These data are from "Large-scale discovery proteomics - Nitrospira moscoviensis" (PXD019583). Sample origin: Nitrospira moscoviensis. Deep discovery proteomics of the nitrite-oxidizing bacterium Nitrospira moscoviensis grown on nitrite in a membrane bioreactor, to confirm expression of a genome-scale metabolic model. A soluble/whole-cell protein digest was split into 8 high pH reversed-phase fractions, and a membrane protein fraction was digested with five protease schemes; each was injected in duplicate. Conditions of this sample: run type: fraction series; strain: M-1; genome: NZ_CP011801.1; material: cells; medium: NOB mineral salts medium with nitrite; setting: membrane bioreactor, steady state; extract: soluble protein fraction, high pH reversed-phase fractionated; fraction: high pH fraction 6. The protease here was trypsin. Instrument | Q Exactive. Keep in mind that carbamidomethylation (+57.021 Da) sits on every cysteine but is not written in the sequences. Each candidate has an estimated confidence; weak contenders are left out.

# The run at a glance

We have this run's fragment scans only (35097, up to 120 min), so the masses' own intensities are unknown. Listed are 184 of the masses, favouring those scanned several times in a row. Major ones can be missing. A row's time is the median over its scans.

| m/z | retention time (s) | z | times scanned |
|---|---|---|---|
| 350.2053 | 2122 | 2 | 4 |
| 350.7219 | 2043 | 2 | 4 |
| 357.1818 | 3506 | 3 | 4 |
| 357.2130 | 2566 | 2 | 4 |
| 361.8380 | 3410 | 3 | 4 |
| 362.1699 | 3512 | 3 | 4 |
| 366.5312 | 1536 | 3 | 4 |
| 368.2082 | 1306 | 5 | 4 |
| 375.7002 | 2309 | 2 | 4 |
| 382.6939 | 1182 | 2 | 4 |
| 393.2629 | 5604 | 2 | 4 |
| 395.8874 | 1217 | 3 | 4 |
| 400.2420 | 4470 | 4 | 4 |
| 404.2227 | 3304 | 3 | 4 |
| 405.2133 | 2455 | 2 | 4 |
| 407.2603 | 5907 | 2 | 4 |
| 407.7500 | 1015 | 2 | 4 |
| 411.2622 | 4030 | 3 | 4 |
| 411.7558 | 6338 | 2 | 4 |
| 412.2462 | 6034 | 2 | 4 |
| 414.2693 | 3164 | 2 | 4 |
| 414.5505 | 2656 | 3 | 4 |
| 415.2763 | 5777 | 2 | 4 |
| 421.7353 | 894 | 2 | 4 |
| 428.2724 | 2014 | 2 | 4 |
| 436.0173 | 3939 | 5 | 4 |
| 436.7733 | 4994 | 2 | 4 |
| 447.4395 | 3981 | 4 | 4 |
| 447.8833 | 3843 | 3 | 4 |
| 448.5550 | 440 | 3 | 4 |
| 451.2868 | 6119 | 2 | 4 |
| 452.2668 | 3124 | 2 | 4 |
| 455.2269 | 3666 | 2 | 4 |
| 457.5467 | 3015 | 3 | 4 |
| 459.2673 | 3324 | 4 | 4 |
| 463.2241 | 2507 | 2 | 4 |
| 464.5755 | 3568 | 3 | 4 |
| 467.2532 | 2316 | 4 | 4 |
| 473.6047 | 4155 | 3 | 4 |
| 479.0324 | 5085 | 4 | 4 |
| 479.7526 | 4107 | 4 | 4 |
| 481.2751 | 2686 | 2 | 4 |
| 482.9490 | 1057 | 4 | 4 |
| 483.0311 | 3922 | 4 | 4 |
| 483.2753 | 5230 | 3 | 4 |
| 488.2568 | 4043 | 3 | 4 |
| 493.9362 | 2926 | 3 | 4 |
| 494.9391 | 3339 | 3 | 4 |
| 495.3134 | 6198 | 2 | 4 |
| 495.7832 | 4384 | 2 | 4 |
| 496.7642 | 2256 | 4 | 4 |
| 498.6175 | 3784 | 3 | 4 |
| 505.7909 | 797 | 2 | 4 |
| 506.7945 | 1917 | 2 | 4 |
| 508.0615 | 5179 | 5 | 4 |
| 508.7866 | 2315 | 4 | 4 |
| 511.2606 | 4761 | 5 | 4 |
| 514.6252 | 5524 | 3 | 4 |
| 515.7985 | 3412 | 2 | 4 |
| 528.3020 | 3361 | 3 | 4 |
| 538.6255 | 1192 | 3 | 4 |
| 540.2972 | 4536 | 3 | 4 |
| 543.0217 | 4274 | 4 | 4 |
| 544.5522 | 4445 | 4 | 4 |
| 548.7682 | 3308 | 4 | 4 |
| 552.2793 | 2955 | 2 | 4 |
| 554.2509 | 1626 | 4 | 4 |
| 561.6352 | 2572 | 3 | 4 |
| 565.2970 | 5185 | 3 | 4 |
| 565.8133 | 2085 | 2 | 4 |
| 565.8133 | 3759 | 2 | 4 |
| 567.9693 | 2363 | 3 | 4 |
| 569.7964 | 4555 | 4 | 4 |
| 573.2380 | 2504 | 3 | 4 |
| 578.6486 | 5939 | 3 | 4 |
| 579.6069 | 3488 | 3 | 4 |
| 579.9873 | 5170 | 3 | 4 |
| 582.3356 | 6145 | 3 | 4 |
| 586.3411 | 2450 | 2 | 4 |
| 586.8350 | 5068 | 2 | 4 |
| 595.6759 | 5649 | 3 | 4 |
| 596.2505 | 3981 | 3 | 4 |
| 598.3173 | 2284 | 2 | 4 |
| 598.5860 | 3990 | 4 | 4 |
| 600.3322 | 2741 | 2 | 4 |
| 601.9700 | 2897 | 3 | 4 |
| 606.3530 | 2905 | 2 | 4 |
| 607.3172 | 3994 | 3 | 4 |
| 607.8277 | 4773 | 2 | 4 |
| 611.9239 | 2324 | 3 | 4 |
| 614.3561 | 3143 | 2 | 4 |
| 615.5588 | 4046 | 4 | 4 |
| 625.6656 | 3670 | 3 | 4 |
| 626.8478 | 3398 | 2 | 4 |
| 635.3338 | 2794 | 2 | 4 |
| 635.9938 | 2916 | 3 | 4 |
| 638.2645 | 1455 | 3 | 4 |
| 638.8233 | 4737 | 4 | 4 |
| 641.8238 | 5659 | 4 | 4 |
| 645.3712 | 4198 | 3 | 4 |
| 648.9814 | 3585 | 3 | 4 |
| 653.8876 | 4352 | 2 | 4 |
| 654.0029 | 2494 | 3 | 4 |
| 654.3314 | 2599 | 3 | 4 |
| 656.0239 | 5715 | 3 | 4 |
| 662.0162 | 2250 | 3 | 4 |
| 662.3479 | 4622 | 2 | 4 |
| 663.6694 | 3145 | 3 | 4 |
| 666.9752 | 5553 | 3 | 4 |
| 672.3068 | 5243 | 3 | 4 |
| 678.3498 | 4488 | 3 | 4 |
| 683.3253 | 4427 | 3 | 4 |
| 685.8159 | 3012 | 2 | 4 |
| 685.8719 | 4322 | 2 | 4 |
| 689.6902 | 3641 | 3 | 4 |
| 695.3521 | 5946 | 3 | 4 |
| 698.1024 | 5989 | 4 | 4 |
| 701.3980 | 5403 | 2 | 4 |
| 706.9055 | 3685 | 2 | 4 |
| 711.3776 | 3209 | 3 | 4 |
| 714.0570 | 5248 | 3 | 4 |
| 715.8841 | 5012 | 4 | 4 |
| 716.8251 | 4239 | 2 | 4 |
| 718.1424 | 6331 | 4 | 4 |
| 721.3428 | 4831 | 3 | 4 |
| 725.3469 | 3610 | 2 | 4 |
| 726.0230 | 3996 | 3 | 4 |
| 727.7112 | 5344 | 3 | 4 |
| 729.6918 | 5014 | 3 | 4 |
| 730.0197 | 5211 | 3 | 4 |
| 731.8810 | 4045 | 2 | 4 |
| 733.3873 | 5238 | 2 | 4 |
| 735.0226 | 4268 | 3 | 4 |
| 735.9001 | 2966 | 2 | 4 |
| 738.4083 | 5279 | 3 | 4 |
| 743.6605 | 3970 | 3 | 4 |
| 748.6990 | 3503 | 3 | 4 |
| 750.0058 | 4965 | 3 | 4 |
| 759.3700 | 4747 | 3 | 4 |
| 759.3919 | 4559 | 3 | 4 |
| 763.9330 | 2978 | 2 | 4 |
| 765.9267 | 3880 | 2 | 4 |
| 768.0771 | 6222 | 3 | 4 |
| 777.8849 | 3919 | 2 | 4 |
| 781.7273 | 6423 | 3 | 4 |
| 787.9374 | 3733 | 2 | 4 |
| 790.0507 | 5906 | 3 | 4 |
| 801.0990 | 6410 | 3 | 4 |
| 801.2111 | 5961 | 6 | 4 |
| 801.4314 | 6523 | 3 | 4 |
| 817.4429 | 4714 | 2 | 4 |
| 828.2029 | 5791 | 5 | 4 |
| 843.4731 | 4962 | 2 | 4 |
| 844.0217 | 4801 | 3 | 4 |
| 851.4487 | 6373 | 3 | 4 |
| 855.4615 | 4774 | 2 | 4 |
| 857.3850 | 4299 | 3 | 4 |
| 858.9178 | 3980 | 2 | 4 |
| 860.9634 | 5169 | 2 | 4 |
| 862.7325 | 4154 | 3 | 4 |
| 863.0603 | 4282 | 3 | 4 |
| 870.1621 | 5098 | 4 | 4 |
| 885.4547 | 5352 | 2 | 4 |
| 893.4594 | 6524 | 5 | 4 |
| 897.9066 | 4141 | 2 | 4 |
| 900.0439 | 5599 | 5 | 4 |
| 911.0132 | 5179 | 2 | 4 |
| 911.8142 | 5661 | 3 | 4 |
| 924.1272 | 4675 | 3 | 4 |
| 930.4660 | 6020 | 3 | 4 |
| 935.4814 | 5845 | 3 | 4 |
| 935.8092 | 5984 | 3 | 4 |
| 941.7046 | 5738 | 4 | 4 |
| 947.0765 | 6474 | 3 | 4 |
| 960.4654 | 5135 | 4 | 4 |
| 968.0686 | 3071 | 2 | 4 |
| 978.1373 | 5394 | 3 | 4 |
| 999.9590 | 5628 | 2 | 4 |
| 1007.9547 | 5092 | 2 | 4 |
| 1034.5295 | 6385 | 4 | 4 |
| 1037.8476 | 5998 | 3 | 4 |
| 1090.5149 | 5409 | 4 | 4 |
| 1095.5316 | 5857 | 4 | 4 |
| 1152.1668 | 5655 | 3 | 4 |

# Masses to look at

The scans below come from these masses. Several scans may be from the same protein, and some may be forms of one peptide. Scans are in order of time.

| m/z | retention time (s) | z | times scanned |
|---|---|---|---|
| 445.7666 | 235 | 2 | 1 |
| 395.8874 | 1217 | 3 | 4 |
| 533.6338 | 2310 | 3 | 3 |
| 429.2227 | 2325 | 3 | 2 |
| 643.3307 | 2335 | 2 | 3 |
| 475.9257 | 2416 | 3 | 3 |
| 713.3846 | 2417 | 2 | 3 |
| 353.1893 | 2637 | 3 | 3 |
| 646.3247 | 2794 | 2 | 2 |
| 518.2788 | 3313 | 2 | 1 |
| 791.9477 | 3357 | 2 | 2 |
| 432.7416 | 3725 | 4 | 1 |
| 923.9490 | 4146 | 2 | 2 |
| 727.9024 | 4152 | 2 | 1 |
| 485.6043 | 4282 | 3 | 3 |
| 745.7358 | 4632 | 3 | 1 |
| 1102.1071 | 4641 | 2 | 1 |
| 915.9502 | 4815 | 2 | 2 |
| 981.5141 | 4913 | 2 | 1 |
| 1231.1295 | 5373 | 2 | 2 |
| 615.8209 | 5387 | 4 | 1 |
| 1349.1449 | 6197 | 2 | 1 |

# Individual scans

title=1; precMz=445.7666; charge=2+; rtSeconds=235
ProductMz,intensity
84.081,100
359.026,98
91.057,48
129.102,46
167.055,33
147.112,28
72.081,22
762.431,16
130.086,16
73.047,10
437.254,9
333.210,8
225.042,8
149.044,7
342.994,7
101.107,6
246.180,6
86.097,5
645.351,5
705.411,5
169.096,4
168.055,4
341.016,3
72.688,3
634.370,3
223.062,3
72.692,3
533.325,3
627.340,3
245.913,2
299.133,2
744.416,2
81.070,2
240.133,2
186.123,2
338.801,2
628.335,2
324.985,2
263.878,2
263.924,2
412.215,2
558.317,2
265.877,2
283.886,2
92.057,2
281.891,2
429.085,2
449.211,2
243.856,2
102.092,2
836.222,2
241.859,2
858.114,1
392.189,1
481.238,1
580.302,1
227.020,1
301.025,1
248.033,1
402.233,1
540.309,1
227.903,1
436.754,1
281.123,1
Identified fragments: 147.112: y1; 246.180: y2; 333.210: y3; 533.325: y5; 634.370: y6; 705.411: y7; 762.431: y8; 186.123: b2; 558.317: b6; 645.351: b7; 744.416: b8; 129.102: y1-H2O; 130.086: y1-NH3; 169.096: b2-NH3; 240.133: b3-NH3; 540.309: b6-H2O; 627.340: b7-H2O; 628.335: b7-NH3; 101.107: a1; 436.754: parent-H2O^2; 437.254: parent-NH3^2; 72.081: immonium V; 84.081: immonium K-NH3; 86.097: immonium L/I
Top candidate: KGATSISVK
Confidence in the match: 99%
From: Plastocyanin-like domain-containing protein (NITMOv2_3660, A0A0K2GHG0)

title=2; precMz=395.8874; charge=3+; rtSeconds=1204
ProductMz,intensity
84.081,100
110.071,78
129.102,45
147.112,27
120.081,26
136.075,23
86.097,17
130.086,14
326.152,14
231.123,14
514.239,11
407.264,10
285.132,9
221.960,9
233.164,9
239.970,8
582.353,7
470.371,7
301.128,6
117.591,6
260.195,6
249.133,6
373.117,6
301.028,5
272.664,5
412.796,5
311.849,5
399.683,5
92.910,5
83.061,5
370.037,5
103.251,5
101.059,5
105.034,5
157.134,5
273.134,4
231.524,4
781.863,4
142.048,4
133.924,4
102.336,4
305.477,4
Identified fragments: -
Top candidate: no confident match

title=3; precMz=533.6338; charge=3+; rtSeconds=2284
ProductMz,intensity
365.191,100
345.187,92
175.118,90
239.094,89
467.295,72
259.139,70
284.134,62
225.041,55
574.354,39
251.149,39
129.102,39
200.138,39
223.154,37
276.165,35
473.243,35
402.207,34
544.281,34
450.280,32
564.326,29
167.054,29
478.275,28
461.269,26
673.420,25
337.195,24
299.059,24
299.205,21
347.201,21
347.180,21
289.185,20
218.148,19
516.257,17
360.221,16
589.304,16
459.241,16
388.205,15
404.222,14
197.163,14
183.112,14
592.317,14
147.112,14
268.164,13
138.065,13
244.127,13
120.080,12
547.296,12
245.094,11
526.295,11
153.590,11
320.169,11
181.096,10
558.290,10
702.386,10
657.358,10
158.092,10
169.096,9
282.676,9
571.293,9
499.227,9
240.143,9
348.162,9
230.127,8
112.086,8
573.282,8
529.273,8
Identified fragments: 147.112: y1; 218.148: y2; 289.185: y3; 360.221: y4; 461.269: y5; 574.354: y6; 673.420: y7; 299.205: b3; 467.295: b5; 282.676: b6^2; 129.102: y1-H2O; 200.138: y2-H2O; 558.290: y11-NH3^2; 169.096: b2-NH3
Top candidate: KGLPAPM[Oxidation]NTVLTAAAK
Confidence in the match: 99%
From: Plastocyanin-like domain-containing protein (NITMOv2_3660, A0A0K2GHG0)

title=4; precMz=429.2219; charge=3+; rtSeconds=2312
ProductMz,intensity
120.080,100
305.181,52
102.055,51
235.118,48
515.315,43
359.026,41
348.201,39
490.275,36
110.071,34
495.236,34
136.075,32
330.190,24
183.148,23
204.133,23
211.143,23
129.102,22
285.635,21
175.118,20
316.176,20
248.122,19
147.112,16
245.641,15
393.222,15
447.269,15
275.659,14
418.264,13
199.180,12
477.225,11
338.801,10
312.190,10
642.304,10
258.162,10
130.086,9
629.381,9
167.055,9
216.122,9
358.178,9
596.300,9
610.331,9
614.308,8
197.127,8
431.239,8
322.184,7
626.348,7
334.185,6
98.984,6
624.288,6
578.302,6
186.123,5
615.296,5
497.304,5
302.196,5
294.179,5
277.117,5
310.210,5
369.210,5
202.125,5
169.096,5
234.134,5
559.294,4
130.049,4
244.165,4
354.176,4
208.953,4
Identified fragments: 147.112: y1; 204.133: y2; 305.181: y3; 418.264: y4; 515.315: y5; 258.162: y5^2; 235.118: b2; 348.201: b3; 495.236: b4; 248.122: b4^2; 642.304: b5; 129.102: y1-H2O; 130.086: y1-NH3; 186.123: y2-H2O; 497.304: y5-H2O; 626.348: y6-H2O; 330.190: b3-H2O; 431.239: b4-CH4SO; 477.225: b4-H2O; 578.302: b5-CH4SO; 624.288: b5-H2O; 614.308: a5; 183.148: int. PI-CO; 211.143: int. PI; 277.117: int. FE; 294.179: int. PLT-H2O; 312.190: int. PLT; 358.178: int. PIM[Oxidation]; 369.210: int. PLTG; 102.055: immonium E; 110.071: immonium H; 120.080: immonium F
Top candidate: HPIM[Oxidation]FEPLTGK
Confidence in the match: 99%
From: Plastocyanin-like domain-containing protein (NITMOv2_3660, A0A0K2GHG0)
Probably co-isolated: HPVIYANPAFR/3 at m/z 428.90, with 175.118: y1; 322.184: y2; 334.185: b3; 393.222: y3; 447.269: b4; 490.275: y4; 610.331: b5

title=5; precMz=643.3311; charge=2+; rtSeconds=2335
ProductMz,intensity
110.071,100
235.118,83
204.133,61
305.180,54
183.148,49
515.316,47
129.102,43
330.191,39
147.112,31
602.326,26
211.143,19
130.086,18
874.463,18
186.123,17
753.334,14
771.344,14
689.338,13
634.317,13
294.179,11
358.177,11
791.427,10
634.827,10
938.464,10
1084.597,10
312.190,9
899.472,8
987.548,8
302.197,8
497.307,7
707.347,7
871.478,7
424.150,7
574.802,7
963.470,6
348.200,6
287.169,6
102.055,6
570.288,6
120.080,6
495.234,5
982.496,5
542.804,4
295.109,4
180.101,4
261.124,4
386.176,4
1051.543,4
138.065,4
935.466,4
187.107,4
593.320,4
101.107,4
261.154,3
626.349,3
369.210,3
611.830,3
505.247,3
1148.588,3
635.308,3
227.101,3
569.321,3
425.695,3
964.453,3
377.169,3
The same neutral mass as scan 4, in a different charge state and at about the same time. The peaks in common include that scan's b2, b3, b4, y1, y2, y3 and y5.
Identified fragments: 147.112: y1; 204.133: y2; 305.180: y3; 515.316: y5; 791.427: y7; 938.464: y8; 1051.543: y9; 1148.588: y10; 574.802: y10^2; 235.118: b2; 348.200: b3; 495.234: b4; 771.344: b6; 386.176: b6^2; 129.102: y1-H2O; 130.086: y1-NH3; 186.123: y2-H2O; 187.107: y2-NH3; 287.169: y3-H2O; 497.307: y5-H2O; 626.349: y6-H2O; 874.463: y8-CH4SO; 987.548: y9-CH4SO; 1084.597: y10-CH4SO; 542.804: y10-CH4SO^2; 330.191: b3-H2O; 707.347: b6-CH4SO; 753.334: b6-H2O; 377.169: b6-H2O^2; 425.695: b7-H2O^2; 963.470: b8-H2O; 183.148: int. PI-CO; 211.143: int. PI; 227.101: int. EP; 261.124: int. IM[Oxidation]; 294.179: int. PLT-H2O; 295.109: int. M[Oxidation]F; 312.190: int. PLT; 358.177: int. PIM[Oxidation]; 369.210: int. PLTG; 424.150: int. M[Oxidation]FE; 505.247: int. PIM[Oxidation]F; 101.107: immonium K; 102.055: immonium E; 110.071: immonium H; 120.080: immonium F
Top candidate: HPIM[Oxidation]FEPLTGK
Confidence in the match: 99%
From: Plastocyanin-like domain-containing protein (NITMOv2_3660, A0A0K2GHG0)

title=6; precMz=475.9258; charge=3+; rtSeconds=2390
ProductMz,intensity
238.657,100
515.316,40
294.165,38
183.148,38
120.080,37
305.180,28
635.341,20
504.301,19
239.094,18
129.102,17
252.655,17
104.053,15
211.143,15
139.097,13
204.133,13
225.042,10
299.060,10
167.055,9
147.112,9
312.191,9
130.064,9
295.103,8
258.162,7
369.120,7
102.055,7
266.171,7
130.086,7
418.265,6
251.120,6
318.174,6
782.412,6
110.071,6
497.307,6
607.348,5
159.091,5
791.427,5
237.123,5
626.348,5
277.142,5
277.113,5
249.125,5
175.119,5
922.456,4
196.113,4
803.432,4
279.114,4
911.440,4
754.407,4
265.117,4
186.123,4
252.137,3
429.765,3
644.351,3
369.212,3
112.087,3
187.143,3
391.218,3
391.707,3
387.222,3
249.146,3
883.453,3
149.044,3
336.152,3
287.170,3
Relative to scan 5, the neutral mass is about 140.11 Da heavier. Shared peaks include scan 5's y1, y2, y3, y5 and y7. Moved by the same mass: scan 5's b4 to 635.341 (b5 here), b6 to 911.440 (b7 here).
Identified fragments: 147.112: y1; 204.133: y2; 305.180: y3; 418.265: y4; 515.316: y5; 258.162: y5^2; 644.351: y6; 791.427: y7; 922.456: y8; 294.165: b2; 391.218: b3; 196.113: b3^2; 504.301: b4; 252.655: b4^2; 635.341: b5; 318.174: b5^2; 782.412: b6; 391.707: b6^2; 911.440: b7; 129.102: y1-H2O; 130.086: y1-NH3; 186.123: y2-H2O; 287.170: y3-H2O; 497.307: y5-H2O; 626.348: y6-H2O; 277.142: b2-NH3; 266.171: a2; 607.348: a5; 883.453: a7; 183.148: int. PI-CO; 211.143: int. PI; 251.120: int. MF-CO; 279.114: int. MF; 312.191: int. PLT; 369.212: int. PLTG; 102.055: immonium E; 104.053: immonium M; 110.071: immonium H; 112.087: immonium R-NH3; 120.080: immonium F
Top candidate: RHPIMFEPLTGK
Confidence in the match: 99%
From: Plastocyanin-like domain-containing protein (NITMOv2_3660, A0A0K2GHG0)

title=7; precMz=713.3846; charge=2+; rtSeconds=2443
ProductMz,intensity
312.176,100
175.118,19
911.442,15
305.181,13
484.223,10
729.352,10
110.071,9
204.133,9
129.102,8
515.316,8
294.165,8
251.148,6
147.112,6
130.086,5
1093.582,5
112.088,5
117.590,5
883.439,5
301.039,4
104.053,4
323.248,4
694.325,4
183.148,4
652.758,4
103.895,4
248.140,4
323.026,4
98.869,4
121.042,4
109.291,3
Same neutral mass as scan 6, at another charge. Recurring here: scan 6's b2, b7, y1, y2, y3 and y5.
Identified fragments: 147.112: y1; 204.133: y2; 305.181: y3; 515.316: y5; 294.165: b2; 911.442: b7; 129.102: y1-H2O; 130.086: y1-NH3; 104.053: immonium M; 110.071: immonium H; 112.088: immonium R-NH3
Top candidate: RHPIMFEPLTGK
Confidence in the match: 90%
From: Plastocyanin-like domain-containing protein (NITMOv2_3660, A0A0K2GHG0)

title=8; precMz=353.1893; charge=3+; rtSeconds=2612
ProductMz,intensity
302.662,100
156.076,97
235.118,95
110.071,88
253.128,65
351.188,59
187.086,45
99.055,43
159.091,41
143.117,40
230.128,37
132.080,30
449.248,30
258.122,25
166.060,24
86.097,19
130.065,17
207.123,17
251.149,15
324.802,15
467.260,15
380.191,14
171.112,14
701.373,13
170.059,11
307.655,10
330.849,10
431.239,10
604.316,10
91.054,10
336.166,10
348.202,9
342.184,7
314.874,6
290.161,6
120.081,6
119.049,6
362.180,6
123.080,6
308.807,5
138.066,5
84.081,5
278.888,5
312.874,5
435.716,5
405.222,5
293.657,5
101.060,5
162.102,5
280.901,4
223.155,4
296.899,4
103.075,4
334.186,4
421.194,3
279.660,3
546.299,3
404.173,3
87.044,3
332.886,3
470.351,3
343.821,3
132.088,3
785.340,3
Identified fragments: 156.076: y1; 253.128: y2; 467.260: y4; 604.316: y5; 302.662: y5^2; 701.373: y6; 351.188: y6^2; 171.112: b2; 138.066: y1-H2O; 235.118: y2-H2O; 336.166: y3-H2O; 449.248: y4-H2O; 293.657: y5-H2O^2; 342.184: y6-H2O^2; 143.117: a2; 223.155: int. HL-CO; 230.128: int. AW-CO; 251.149: int. HL; 258.122: int. AW; 348.202: int. PHL; 421.194: int. WPH; 546.299: int. PHLTP; 86.097: immonium L/I; 110.071: immonium H; 159.091: immonium W
Top candidate: VAWPHLTPH
Confidence in the match: 99%
From: Plastocyanin-like domain-containing protein (NITMOv2_3660, A0A0K2GHG0)

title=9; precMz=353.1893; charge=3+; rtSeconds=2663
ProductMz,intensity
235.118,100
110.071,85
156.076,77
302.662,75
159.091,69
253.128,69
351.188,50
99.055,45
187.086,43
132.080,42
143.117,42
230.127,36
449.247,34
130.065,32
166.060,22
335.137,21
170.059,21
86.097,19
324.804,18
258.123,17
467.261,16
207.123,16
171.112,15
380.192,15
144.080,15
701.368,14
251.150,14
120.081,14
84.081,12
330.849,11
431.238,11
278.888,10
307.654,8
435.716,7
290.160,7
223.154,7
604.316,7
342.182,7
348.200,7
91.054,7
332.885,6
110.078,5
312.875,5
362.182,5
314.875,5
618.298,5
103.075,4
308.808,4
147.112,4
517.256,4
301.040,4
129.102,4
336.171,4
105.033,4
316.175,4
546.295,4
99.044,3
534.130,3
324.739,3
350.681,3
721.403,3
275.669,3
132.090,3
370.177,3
Same precursor as scan 8. The peaks in common include that scan's b2, y1, y2, y4, y5, y5^2, y6 and y6^2.
Identified fragments: 156.076: y1; 253.128: y2; 467.261: y4; 604.316: y5; 302.662: y5^2; 701.368: y6; 351.188: y6^2; 171.112: b2; 235.118: y2-H2O; 449.247: y4-H2O; 342.182: y6-H2O^2; 143.117: a2; 223.154: int. HL-CO; 230.127: int. AW-CO; 251.150: int. HL; 258.123: int. AW; 348.200: int. PHL; 86.097: immonium L/I; 110.071: immonium H; 159.091: immonium W
Top candidate: VAWPHLTPH
Confidence in the match: 99%
From: Plastocyanin-like domain-containing protein (NITMOv2_3660, A0A0K2GHG0)

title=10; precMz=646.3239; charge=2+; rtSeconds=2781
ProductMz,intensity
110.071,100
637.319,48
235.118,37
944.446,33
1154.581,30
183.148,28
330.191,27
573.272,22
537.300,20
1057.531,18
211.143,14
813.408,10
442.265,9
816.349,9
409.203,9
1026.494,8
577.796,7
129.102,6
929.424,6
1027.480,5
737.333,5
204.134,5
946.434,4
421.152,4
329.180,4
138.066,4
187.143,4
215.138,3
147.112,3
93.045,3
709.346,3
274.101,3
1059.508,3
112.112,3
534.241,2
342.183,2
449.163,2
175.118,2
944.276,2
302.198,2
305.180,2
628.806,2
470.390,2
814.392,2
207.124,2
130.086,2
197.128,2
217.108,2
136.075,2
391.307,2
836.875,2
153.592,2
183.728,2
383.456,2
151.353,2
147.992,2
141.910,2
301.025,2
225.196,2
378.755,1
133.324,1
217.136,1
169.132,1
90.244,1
Relative to scan 5, this peptide measures about 5.99 Da heavier. Recurring here: that scan's b2, y1, y2 and y3. Shifted by that mass, divided by the ion's charge: scan 5's y8 to 944.446, y9 to 1057.531, y10 to 1154.581, y10^2 to 577.796.
Identified fragments: 147.112: y1; 204.134: y2; 305.180: y3; 813.408: y7; 944.446: y8; 1057.531: y9; 1154.581: y10; 577.796: y10^2; 235.118: b2; 573.272: b10^2; 129.102: y1-H2O; 130.086: y1-NH3; 217.108: b2-H2O; 330.191: b3-H2O; 207.124: a2; 637.319: parent-H2O^2; 183.148: int. PI-CO; 187.143: int. LT-CO; 197.128: int. LT-H2O; 211.143: int. PI; 215.138: int. LT; 342.183: int. PIM; 110.071: immonium H
Top candidate: HPIMFEPLTGK with a sodium ion in place of a proton (+21.982 Da); the site is not settled
Confidence in the match: 90%
From: Plastocyanin-like domain-containing protein (NITMOv2_3660, A0A0K2GHG0)

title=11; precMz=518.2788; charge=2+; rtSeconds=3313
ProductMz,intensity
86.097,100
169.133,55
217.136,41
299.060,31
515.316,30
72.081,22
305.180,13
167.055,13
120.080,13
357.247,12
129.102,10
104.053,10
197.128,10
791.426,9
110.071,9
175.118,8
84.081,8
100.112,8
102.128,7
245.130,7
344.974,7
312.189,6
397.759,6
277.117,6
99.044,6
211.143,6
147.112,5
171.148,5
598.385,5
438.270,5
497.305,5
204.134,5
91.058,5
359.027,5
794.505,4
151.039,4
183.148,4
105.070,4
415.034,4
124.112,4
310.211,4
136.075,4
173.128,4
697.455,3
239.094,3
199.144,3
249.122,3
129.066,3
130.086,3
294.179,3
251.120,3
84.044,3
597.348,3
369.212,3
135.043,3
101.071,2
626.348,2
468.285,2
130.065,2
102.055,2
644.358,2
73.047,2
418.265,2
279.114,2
Compared with scan 7, the neutral mass is about 390.21 Da lighter. The peaks in common include that scan's y1, y2, y3 and y5.
Identified fragments: 147.112: y1; 204.134: y2; 305.180: y3; 418.265: y4; 515.316: y5; 644.358: y6; 791.426: y7; 245.130: b2; 129.102: y1-H2O; 130.086: y1-NH3; 497.305: y5-H2O; 626.348: y6-H2O; 217.136: a2; 183.148: int. PL-CO; 211.143: int. PL; 249.122: int. FE-CO; 251.120: int. MF-CO; 277.117: int. FE; 279.114: int. MF; 294.179: int. PLT-H2O; 312.189: int. PLT; 369.212: int. PLTG; 84.044: immonium E-H2O; 84.081: immonium K-NH3; 86.097: immonium L/I; 102.055: immonium E; 104.053: immonium M; 120.080: immonium F
Top candidate: IMFEPLTGK
Confidence in the match: 99%
From: Plastocyanin-like domain-containing protein (NITMOv2_3660, A0A0K2GHG0)

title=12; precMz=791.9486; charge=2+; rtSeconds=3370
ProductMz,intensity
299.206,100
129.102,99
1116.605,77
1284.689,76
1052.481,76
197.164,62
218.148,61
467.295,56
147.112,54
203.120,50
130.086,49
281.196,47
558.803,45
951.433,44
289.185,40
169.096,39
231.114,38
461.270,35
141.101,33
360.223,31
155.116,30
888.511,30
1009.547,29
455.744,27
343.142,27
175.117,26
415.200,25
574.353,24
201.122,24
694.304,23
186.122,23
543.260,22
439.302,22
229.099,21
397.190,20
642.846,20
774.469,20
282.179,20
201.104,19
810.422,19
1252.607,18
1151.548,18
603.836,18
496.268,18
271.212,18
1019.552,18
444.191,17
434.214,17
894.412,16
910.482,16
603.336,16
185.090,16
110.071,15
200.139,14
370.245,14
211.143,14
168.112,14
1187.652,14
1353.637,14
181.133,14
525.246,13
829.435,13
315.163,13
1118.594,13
Compared with scan 3, this peptide measures about 16.00 Da lighter. Recurring here: that scan's b3, b5, y1, y2, y3, y4, y5 and y6.
Identified fragments: 147.112: y1; 218.148: y2; 289.185: y3; 360.223: y4; 461.270: y5; 574.353: y6; 774.469: y8; 888.511: y9; 1019.552: y10; 1116.605: y11; 558.803: y11^2; 1187.652: y12; 1284.689: y13; 642.846: y13^2; 186.122: b2; 299.206: b3; 467.295: b5; 910.482: b9; 455.744: b9^2; 1009.547: b10; 129.102: y1-H2O; 130.086: y1-NH3; 200.139: y2-H2O; 201.122: y2-NH3; 168.112: b2-H2O; 169.096: b2-NH3; 281.196: b3-H2O; 282.179: b3-NH3; 496.268: b10-H2O^2; 603.336: b12-H2O^2; 603.836: b12-NH3^2; 271.212: a3; 439.302: a5; 201.104: int. PM-CO; 211.143: int. LP; 229.099: int. PM; 315.163: int. NTV; 343.142: int. PMN; 397.190: int. PAPM; 444.191: int. PMNT; 543.260: int. PMNTV
Top candidate: KGLPAPMNTVLTAAAK
Confidence in the match: 99%
From: Plastocyanin-like domain-containing protein (NITMOv2_3660, A0A0K2GHG0)

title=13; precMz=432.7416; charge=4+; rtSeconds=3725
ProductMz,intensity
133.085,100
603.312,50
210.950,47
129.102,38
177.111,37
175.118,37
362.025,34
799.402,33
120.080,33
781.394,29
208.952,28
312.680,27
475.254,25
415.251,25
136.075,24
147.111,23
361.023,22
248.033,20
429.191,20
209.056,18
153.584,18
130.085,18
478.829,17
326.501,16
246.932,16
Identified fragments: 147.111: y1; 475.254: y4; 603.312: y6; 429.191: b3; 129.102: y1-H2O; 130.085: y1-NH3; 781.394: b7-H2O; 136.075: immonium Y
Top candidate: QYHVGTLILVGADNVK with an M+1 precursor
Confidence in the match: 90%
From: Plastocyanin-like domain-containing protein (NITMOv2_3660, A0A0K2GHG0)

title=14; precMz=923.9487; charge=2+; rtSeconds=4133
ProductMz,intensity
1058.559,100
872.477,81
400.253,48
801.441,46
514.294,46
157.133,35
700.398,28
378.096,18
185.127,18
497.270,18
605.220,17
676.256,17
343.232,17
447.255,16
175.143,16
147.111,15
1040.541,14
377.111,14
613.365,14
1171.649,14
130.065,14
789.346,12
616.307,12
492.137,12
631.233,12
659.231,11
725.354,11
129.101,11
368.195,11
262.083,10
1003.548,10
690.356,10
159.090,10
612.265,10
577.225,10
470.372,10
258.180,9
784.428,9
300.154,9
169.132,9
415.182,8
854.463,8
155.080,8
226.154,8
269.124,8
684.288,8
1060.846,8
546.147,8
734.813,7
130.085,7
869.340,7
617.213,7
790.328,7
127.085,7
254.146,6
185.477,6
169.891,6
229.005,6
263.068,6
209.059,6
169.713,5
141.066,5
Identified fragments: 147.111: y1; 343.232: y3; 400.253: y4; 514.294: y5; 613.365: y6; 700.398: y7; 801.441: y8; 872.477: y9; 1058.559: y10; 1171.649: y11; 185.127: b2; 300.154: b3; 415.182: b4; 676.256: b6; 789.346: b7; 129.101: y1-H2O; 130.085: y1-NH3; 497.270: y5-NH3; 854.463: y9-H2O; 1040.541: y10-H2O; 659.231: b6-NH3; 157.133: a2; 127.085: int. GP-CO; 155.080: int. GP; 254.146: int. GPV; 262.083: int. M[Oxidation]N; 263.068: int. DM[Oxidation]; 269.124: int. NGP; 377.111: int. DM[Oxidation]N; 378.096: int. DDM[Oxidation]; 492.137: int. DDM[Oxidation]N; 159.090: immonium W
Top candidate: AIDDM[Oxidation]NLWATSVNGPVK
Confidence in the match: 99%
From: Plastocyanin-like domain-containing protein (NITMOv2_3660, A0A0K2GHG0)

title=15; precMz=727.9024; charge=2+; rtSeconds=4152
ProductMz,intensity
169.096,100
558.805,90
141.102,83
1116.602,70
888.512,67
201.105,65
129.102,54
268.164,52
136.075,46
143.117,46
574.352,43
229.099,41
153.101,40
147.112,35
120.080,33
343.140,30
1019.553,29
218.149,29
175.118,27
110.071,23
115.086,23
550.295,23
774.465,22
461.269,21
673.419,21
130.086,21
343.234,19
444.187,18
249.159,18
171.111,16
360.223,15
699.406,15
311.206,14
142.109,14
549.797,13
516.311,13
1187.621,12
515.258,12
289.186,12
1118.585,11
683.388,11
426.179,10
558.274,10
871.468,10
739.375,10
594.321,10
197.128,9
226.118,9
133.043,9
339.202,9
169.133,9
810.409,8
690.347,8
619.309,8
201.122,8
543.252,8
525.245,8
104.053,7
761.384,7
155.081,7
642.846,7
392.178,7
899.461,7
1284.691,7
Compared with scan 12, the neutral mass is about 128.09 Da lighter. The peaks in common include scan 12's y6, y8, y9, y10, y11, y11^2, y13 and y13^2. Shifted by that mass: that scan's b3 to 171.111 (b2 here), b5 to 339.202 (b4 here).
Identified fragments: 147.112: y1; 218.149: y2; 289.186: y3; 360.223: y4; 461.269: y5; 574.352: y6; 673.419: y7; 774.465: y8; 888.512: y9; 1019.553: y10; 1116.602: y11; 558.805: y11^2; 594.321: y12^2; 1284.691: y13; 642.846: y13^2; 171.111: b2; 268.164: b3; 339.202: b4; 129.102: y1-H2O; 130.086: y1-NH3; 201.122: y2-NH3; 549.797: y11-H2O^2; 550.295: y11-NH3^2; 153.101: b2-H2O; 143.117: a2; 311.206: a4; 141.102: int. PA-CO; 169.096: int. PA; 201.105: int. PM-CO; 229.099: int. PM; 343.140: int. PMN; 444.187: int. PMNT; 104.053: immonium M
Top candidate: GLPAPMNTVLTAAAK
Confidence in the match: 99%
From: Plastocyanin-like domain-containing protein (NITMOv2_3660, A0A0K2GHG0)

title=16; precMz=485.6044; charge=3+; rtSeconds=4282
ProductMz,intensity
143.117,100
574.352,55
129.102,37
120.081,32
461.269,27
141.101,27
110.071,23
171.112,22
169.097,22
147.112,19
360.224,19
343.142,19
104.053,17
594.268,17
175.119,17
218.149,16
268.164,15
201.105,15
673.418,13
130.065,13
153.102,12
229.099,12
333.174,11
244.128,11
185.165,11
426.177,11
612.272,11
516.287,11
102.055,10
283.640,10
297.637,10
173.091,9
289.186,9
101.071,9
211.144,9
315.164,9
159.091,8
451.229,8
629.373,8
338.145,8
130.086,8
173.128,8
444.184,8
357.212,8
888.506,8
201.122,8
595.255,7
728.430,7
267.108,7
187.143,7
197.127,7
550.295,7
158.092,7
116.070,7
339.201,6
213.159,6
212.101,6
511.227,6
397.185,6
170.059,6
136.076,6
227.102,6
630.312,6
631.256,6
Same neutral mass as scan 15, at another charge, but 2 min later. The peaks in common include scan 15's y1, y2, y3, y4, y5, y6, y7 and y9.
Identified fragments: 147.112: y1; 218.149: y2; 289.186: y3; 360.224: y4; 461.269: y5; 574.352: y6; 673.418: y7; 888.506: y9; 171.112: b2; 268.164: b3; 339.201: b4; 129.102: y1-H2O; 130.086: y1-NH3; 201.122: y2-NH3; 550.295: y11-NH3^2; 153.102: b2-H2O; 143.117: a2; 141.101: int. PA-CO; 169.097: int. PA; 173.091: int. TA; 185.165: int. VL-CO; 201.105: int. PM-CO; 211.144: int. LP; 213.159: int. VL; 229.099: int. PM; 244.128: int. TAA; 315.164: int. NTV; 343.142: int. PMN; 357.212: int. LTAA; 397.185: int. PAPM; 511.227: int. PAPMN; 104.053: immonium M
Top candidate: GLPAPMNTVLTAAAK
Confidence in the match: 99%
From: Plastocyanin-like domain-containing protein (NITMOv2_3660, A0A0K2GHG0)

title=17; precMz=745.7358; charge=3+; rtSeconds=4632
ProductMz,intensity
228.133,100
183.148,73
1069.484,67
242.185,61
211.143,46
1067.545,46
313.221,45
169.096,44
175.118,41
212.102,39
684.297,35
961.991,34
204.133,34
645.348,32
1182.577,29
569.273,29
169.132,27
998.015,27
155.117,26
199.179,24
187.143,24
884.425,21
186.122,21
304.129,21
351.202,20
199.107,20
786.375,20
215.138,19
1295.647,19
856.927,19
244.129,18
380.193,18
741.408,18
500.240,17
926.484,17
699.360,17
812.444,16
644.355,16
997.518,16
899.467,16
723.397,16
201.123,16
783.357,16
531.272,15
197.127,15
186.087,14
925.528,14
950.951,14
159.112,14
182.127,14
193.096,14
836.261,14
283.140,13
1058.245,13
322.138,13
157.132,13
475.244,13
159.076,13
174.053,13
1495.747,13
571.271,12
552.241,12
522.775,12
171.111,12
Identified fragments: 204.133: y2; 351.202: y3; 569.273: y4; 684.297: y5; 783.357: y6; 884.425: y7; 1069.484: y9; 1182.577: y10; 1295.647: y11; 856.927: y15^2; 961.991: y17^2; 997.518: y18^2; 242.185: b2; 313.221: b3; 812.444: b8; 186.122: y2-H2O; 552.241: y4-NH3; 197.127: b4-NH3^2; 998.015: y18^2 13C
Top candidate: IKAPISSDKLIGQTVDW[Dioxidation]FGK
Confidence in the match: 90%
From: Plastocyanin-like domain-containing protein (NITMOv2_3660, A0A0K2GHG0)

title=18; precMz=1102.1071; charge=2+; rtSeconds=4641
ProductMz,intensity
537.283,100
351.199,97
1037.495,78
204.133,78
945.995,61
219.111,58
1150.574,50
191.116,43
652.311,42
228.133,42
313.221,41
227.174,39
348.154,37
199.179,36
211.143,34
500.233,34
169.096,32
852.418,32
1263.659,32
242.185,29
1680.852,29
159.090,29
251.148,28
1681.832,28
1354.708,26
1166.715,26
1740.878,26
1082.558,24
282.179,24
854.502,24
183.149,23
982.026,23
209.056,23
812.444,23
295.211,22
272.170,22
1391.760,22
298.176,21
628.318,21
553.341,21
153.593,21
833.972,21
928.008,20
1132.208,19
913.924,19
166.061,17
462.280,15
Relative to scan 17, this peptide measures about 31.99 Da lighter. Recurring here: that scan's b2, b3, b8, y2 and y3. Moved by the same mass: scan 17's y4 to 537.283, y5 to 652.311, y9 to 1037.495, y10 to 1150.574, y11 to 1263.659.
Identified fragments: 204.133: y2; 351.199: y3; 537.283: y4; 652.311: y5; 852.418: y7; 1037.495: y9; 1150.574: y10; 1263.659: y11; 1391.760: y12; 1680.852: y15; 945.995: y17^2; 242.185: b2; 313.221: b3; 812.444: b8; 1166.715: b11; 833.972: b16^2; 295.211: b3-H2O; 169.096: int. AP; 183.149: int. PI-CO; 199.179: int. LI-CO; 211.143: int. PI; 227.174: int. LI; 282.179: int. API; 298.176: int. PIS; 500.233: int. PISSD; 159.090: immonium W
Top candidate: IKAPISSDKLIGQTVDWFGK
Confidence in the match: 99%
From: Plastocyanin-like domain-containing protein (NITMOv2_3660, A0A0K2GHG0)

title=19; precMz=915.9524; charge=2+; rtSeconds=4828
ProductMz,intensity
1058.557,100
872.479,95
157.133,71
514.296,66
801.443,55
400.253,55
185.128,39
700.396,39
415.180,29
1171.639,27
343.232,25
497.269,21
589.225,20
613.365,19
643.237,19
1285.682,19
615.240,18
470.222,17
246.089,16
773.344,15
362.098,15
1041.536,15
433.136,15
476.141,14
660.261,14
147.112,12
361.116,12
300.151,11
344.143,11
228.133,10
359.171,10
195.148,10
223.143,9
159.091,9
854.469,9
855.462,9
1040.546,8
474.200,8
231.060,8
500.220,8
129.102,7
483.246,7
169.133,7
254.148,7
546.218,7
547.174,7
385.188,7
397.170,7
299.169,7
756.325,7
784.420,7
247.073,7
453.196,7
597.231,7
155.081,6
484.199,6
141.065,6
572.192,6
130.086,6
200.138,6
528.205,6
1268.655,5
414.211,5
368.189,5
Against scan 14, this peptide measures about 15.99 Da lighter. Shared peaks include scan 14's y4, y5, y6, y7, y8, y9, y10 and y11. Moved by the same mass: that scan's b6 to 660.261, b7 to 773.344.
Identified fragments: 147.112: y1; 343.232: y3; 400.253: y4; 514.296: y5; 613.365: y6; 700.396: y7; 801.443: y8; 872.479: y9; 1058.557: y10; 1171.639: y11; 1285.682: y12; 185.128: b2; 300.151: b3; 415.180: b4; 546.218: b5; 660.261: b6; 773.344: b7; 129.102: y1-H2O; 130.086: y1-NH3; 497.269: y5-NH3; 784.420: y8-NH3; 854.469: y9-H2O; 1040.546: y10-H2O; 1041.536: y10-NH3; 1268.655: y12-NH3; 397.170: b4-H2O; 528.205: b5-H2O; 643.237: b6-NH3; 756.325: b7-NH3; 157.133: a2; 155.081: int. GP; 200.138: int. NL-CO; 228.133: int. NL; 231.060: int. DD; 246.089: int. MN; 247.073: int. DM; 254.148: int. GPV; 344.143: int. IDD; 359.171: int. MNL; 361.116: int. DMN; 362.098: int. DDM; 368.189: int. VNGP; 414.211: int. NLW; 474.200: int. DMNL; 476.141: int. DDMN; 159.091: immonium W
Top candidate: AIDDMNLWATSVNGPVK
Confidence in the match: 99%
From: Plastocyanin-like domain-containing protein (NITMOv2_3660, A0A0K2GHG0)

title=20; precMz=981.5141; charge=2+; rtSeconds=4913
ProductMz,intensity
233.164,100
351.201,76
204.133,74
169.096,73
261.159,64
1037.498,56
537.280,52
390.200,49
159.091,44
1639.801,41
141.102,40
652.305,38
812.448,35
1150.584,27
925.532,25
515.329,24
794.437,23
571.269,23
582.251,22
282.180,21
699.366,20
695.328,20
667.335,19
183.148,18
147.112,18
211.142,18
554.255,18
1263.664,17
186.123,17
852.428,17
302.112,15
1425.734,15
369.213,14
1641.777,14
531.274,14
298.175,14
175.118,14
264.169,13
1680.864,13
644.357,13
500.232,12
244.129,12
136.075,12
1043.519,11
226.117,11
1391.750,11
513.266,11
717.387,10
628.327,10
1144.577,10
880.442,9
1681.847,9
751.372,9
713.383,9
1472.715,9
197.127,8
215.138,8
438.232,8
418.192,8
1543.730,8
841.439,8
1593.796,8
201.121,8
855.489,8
Compared with scan 18, this peptide measures about 241.19 Da lighter. The peaks in common include that scan's y4, y5, y7, y9, y10, y11, y12 and y15. Moved by the same mass, divided by the ion's charge: scan 18's b8 to 571.269 (b6 here), b11 to 925.532 (b9 here), b16^2 to 713.383 (b14^2 here).
Identified fragments: 147.112: y1; 204.133: y2; 351.201: y3; 537.280: y4; 652.305: y5; 751.372: y6; 852.428: y7; 1037.498: y9; 1150.584: y10; 1263.664: y11; 1391.750: y12; 1680.864: y15; 169.096: b2; 282.180: b3; 369.213: b4; 571.269: b6; 699.366: b7; 812.448: b8; 925.532: b9; 1425.734: b14; 713.383: b14^2; 186.123: y2-H2O; 264.169: b3-H2O; 438.232: b5-H2O; 794.437: b8-H2O; 141.102: a2; 183.148: int. PI-CO; 201.121: int. IS; 211.142: int. PI; 244.129: int. DK; 298.175: int. PIS; 302.112: int. DW; 418.192: int. SSDK; 500.232: int. PISSD; 628.327: int. PISSDK; 159.091: immonium W
Top candidate: APISSDKLIGQTVDWFGK
Confidence in the match: 99%
From: Plastocyanin-like domain-containing protein (NITMOv2_3660, A0A0K2GHG0)

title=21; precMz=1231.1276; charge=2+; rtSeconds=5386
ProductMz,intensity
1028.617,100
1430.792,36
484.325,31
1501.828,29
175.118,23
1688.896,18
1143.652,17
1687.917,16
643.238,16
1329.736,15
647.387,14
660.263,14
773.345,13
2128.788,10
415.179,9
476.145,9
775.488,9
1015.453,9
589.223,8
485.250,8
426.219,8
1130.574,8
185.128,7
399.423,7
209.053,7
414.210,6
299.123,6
Identified fragments: 175.118: y1; 484.325: y4; 647.387: y5; 775.488: y6; 1028.617: y9; 1143.652: y10; 1329.736: y12; 1430.792: y13; 1501.828: y14; 1687.917: y15; 185.128: b2; 415.179: b4; 660.263: b6; 773.345: b7; 643.238: b6-NH3; 414.210: int. NLW; 476.145: int. DDMN; 485.250: int. NLWA
Top candidate: AIDDMNLWATSVN[Deamidated]GPVKYPVIR with an M+1 precursor
Confidence in the match: 90%
From: Plastocyanin-like domain-containing protein (NITMOv2_3660, A0A0K2GHG0)

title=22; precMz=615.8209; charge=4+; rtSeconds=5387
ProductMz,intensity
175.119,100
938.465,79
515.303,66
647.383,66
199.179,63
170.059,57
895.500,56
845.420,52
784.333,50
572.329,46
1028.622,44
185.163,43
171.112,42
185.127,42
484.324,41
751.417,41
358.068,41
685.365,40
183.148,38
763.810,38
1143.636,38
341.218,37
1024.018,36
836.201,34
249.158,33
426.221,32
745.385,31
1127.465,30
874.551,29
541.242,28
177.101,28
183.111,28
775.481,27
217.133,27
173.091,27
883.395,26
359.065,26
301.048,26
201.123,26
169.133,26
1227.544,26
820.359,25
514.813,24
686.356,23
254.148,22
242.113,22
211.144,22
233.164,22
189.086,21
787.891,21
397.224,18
Identified fragments: 175.119: y1; 484.324: y4; 647.383: y5; 775.481: y6; 874.551: y7; 1028.622: y9; 514.813: y9^2; 1143.636: y10; 572.329: y10^2; 751.417: y14^2; 185.127: b2; 254.148: int. GPV
Top candidate: AIDDMNLWATSVN[Deamidated]GPVKYPVIR
Confidence in the match: 90%
From: Plastocyanin-like domain-containing protein (NITMOv2_3660, A0A0K2GHG0)

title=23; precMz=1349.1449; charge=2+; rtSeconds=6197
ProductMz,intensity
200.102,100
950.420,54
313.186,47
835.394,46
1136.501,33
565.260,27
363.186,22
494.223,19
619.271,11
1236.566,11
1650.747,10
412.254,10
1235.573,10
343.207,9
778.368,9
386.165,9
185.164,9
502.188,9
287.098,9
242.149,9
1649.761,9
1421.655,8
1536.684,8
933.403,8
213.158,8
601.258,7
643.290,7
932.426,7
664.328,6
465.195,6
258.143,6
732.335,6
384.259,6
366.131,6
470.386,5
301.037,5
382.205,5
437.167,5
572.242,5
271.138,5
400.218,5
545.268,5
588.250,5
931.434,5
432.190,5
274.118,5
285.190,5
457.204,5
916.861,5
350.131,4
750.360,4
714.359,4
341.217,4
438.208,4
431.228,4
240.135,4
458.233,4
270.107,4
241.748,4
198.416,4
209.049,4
Identified fragments: 363.186: y3; 494.223: y4; 565.260: y5; 664.328: y6; 778.368: y7; 835.394: y8; 950.420: y9; 1136.501: y10; 1235.573: y11; 1421.655: y12; 1536.684: y13; 1649.761: y14; 200.102: b2; 313.186: b3; 412.254: b4; 258.143: y2-H2O; 933.403: y9-NH3; 931.434: b9-H2O; 932.426: b9-NH3; 285.190: a3; 384.259: a4; 185.164: int. IV-CO; 213.158: int. IV; 242.149: int. QI; 271.138: int. GNV; 287.098: int. N[Deamidated]GN; 341.217: int. QIV; 350.131: int. YDA; 366.131: int. SYD; 386.165: int. N[Deamidated]GNV; 437.167: int. SYDA; 465.195: int. VSYD; 1236.566: y11 13C
Top candidate: AQIVSYDATVLDWVWN[Deamidated]GNVAMSEK
Confidence in the match: 99%
From: Plastocyanin-like domain-containing protein (NITMOv2_3660, A0A0K2GHG0)

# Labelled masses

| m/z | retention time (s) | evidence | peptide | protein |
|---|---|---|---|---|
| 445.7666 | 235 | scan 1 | KGATSISVK | Plastocyanin-like domain-containing protein (A0A0K2GHG0) |
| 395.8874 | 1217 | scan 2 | unlabelled | - |
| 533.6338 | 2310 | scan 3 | KGLPAPM[Oxidation]NTVLTAAAK | Plastocyanin-like domain-containing protein (A0A0K2GHG0) |
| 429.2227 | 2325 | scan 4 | HPIM[Oxidation]FEPLTGK | Plastocyanin-like domain-containing protein (A0A0K2GHG0) |
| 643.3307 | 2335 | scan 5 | HPIM[Oxidation]FEPLTGK | Plastocyanin-like domain-containing protein (A0A0K2GHG0) |
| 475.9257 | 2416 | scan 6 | RHPIMFEPLTGK | Plastocyanin-like domain-containing protein (A0A0K2GHG0) |
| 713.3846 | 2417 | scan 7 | RHPIMFEPLTGK | Plastocyanin-like domain-containing protein (A0A0K2GHG0) |
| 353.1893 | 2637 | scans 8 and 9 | VAWPHLTPH | Plastocyanin-like domain-containing protein (A0A0K2GHG0) |
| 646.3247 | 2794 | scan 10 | HPIMFEPLTGK plus a sodium ion in place of a proton (+21.982 Da), site not determined | Plastocyanin-like domain-containing protein (A0A0K2GHG0) |
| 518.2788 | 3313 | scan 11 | IMFEPLTGK | Plastocyanin-like domain-containing protein (A0A0K2GHG0) |
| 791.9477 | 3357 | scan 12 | KGLPAPMNTVLTAAAK | Plastocyanin-like domain-containing protein (A0A0K2GHG0) |
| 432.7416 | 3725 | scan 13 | QYHVGTLILVGADNVK with an M+1 precursor | Plastocyanin-like domain-containing protein (A0A0K2GHG0) |
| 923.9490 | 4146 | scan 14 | AIDDM[Oxidation]NLWATSVNGPVK | Plastocyanin-like domain-containing protein (A0A0K2GHG0) |
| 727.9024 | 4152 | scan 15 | GLPAPMNTVLTAAAK | Plastocyanin-like domain-containing protein (A0A0K2GHG0) |
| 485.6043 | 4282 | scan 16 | GLPAPMNTVLTAAAK | Plastocyanin-like domain-containing protein (A0A0K2GHG0) |
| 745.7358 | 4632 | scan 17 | IKAPISSDKLIGQTVDW[Dioxidation]FGK | Plastocyanin-like domain-containing protein (A0A0K2GHG0) |
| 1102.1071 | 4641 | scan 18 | IKAPISSDKLIGQTVDWFGK | Plastocyanin-like domain-containing protein (A0A0K2GHG0) |
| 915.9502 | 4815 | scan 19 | AIDDMNLWATSVNGPVK | Plastocyanin-like domain-containing protein (A0A0K2GHG0) |
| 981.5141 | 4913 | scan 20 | APISSDKLIGQTVDWFGK | Plastocyanin-like domain-containing protein (A0A0K2GHG0) |
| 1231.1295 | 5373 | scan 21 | AIDDMNLWATSVN[Deamidated]GPVKYPVIR with an M+1 precursor | Plastocyanin-like domain-containing protein (A0A0K2GHG0) |
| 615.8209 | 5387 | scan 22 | AIDDMNLWATSVN[Deamidated]GPVKYPVIR | Plastocyanin-like domain-containing protein (A0A0K2GHG0) |
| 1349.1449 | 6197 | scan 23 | AQIVSYDATVLDWVWN[Deamidated]GNVAMSEK | Plastocyanin-like domain-containing protein (A0A0K2GHG0) |

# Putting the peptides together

- Scans 1, 3, 4, 5, 6, 7, 8, 9, 10, 11, 12, 13, 14, 15, 16, 17, 18, 19, 20, 21, 22 and 23: 13 peptides of Plastocyanin-like domain-containing protein (NITMOv2_3660, A0A0K2GHG0). These scans cover residues 456-477, 559-578, 621-644, 661-681, 852-876 and 880-895 of its 1614 residues.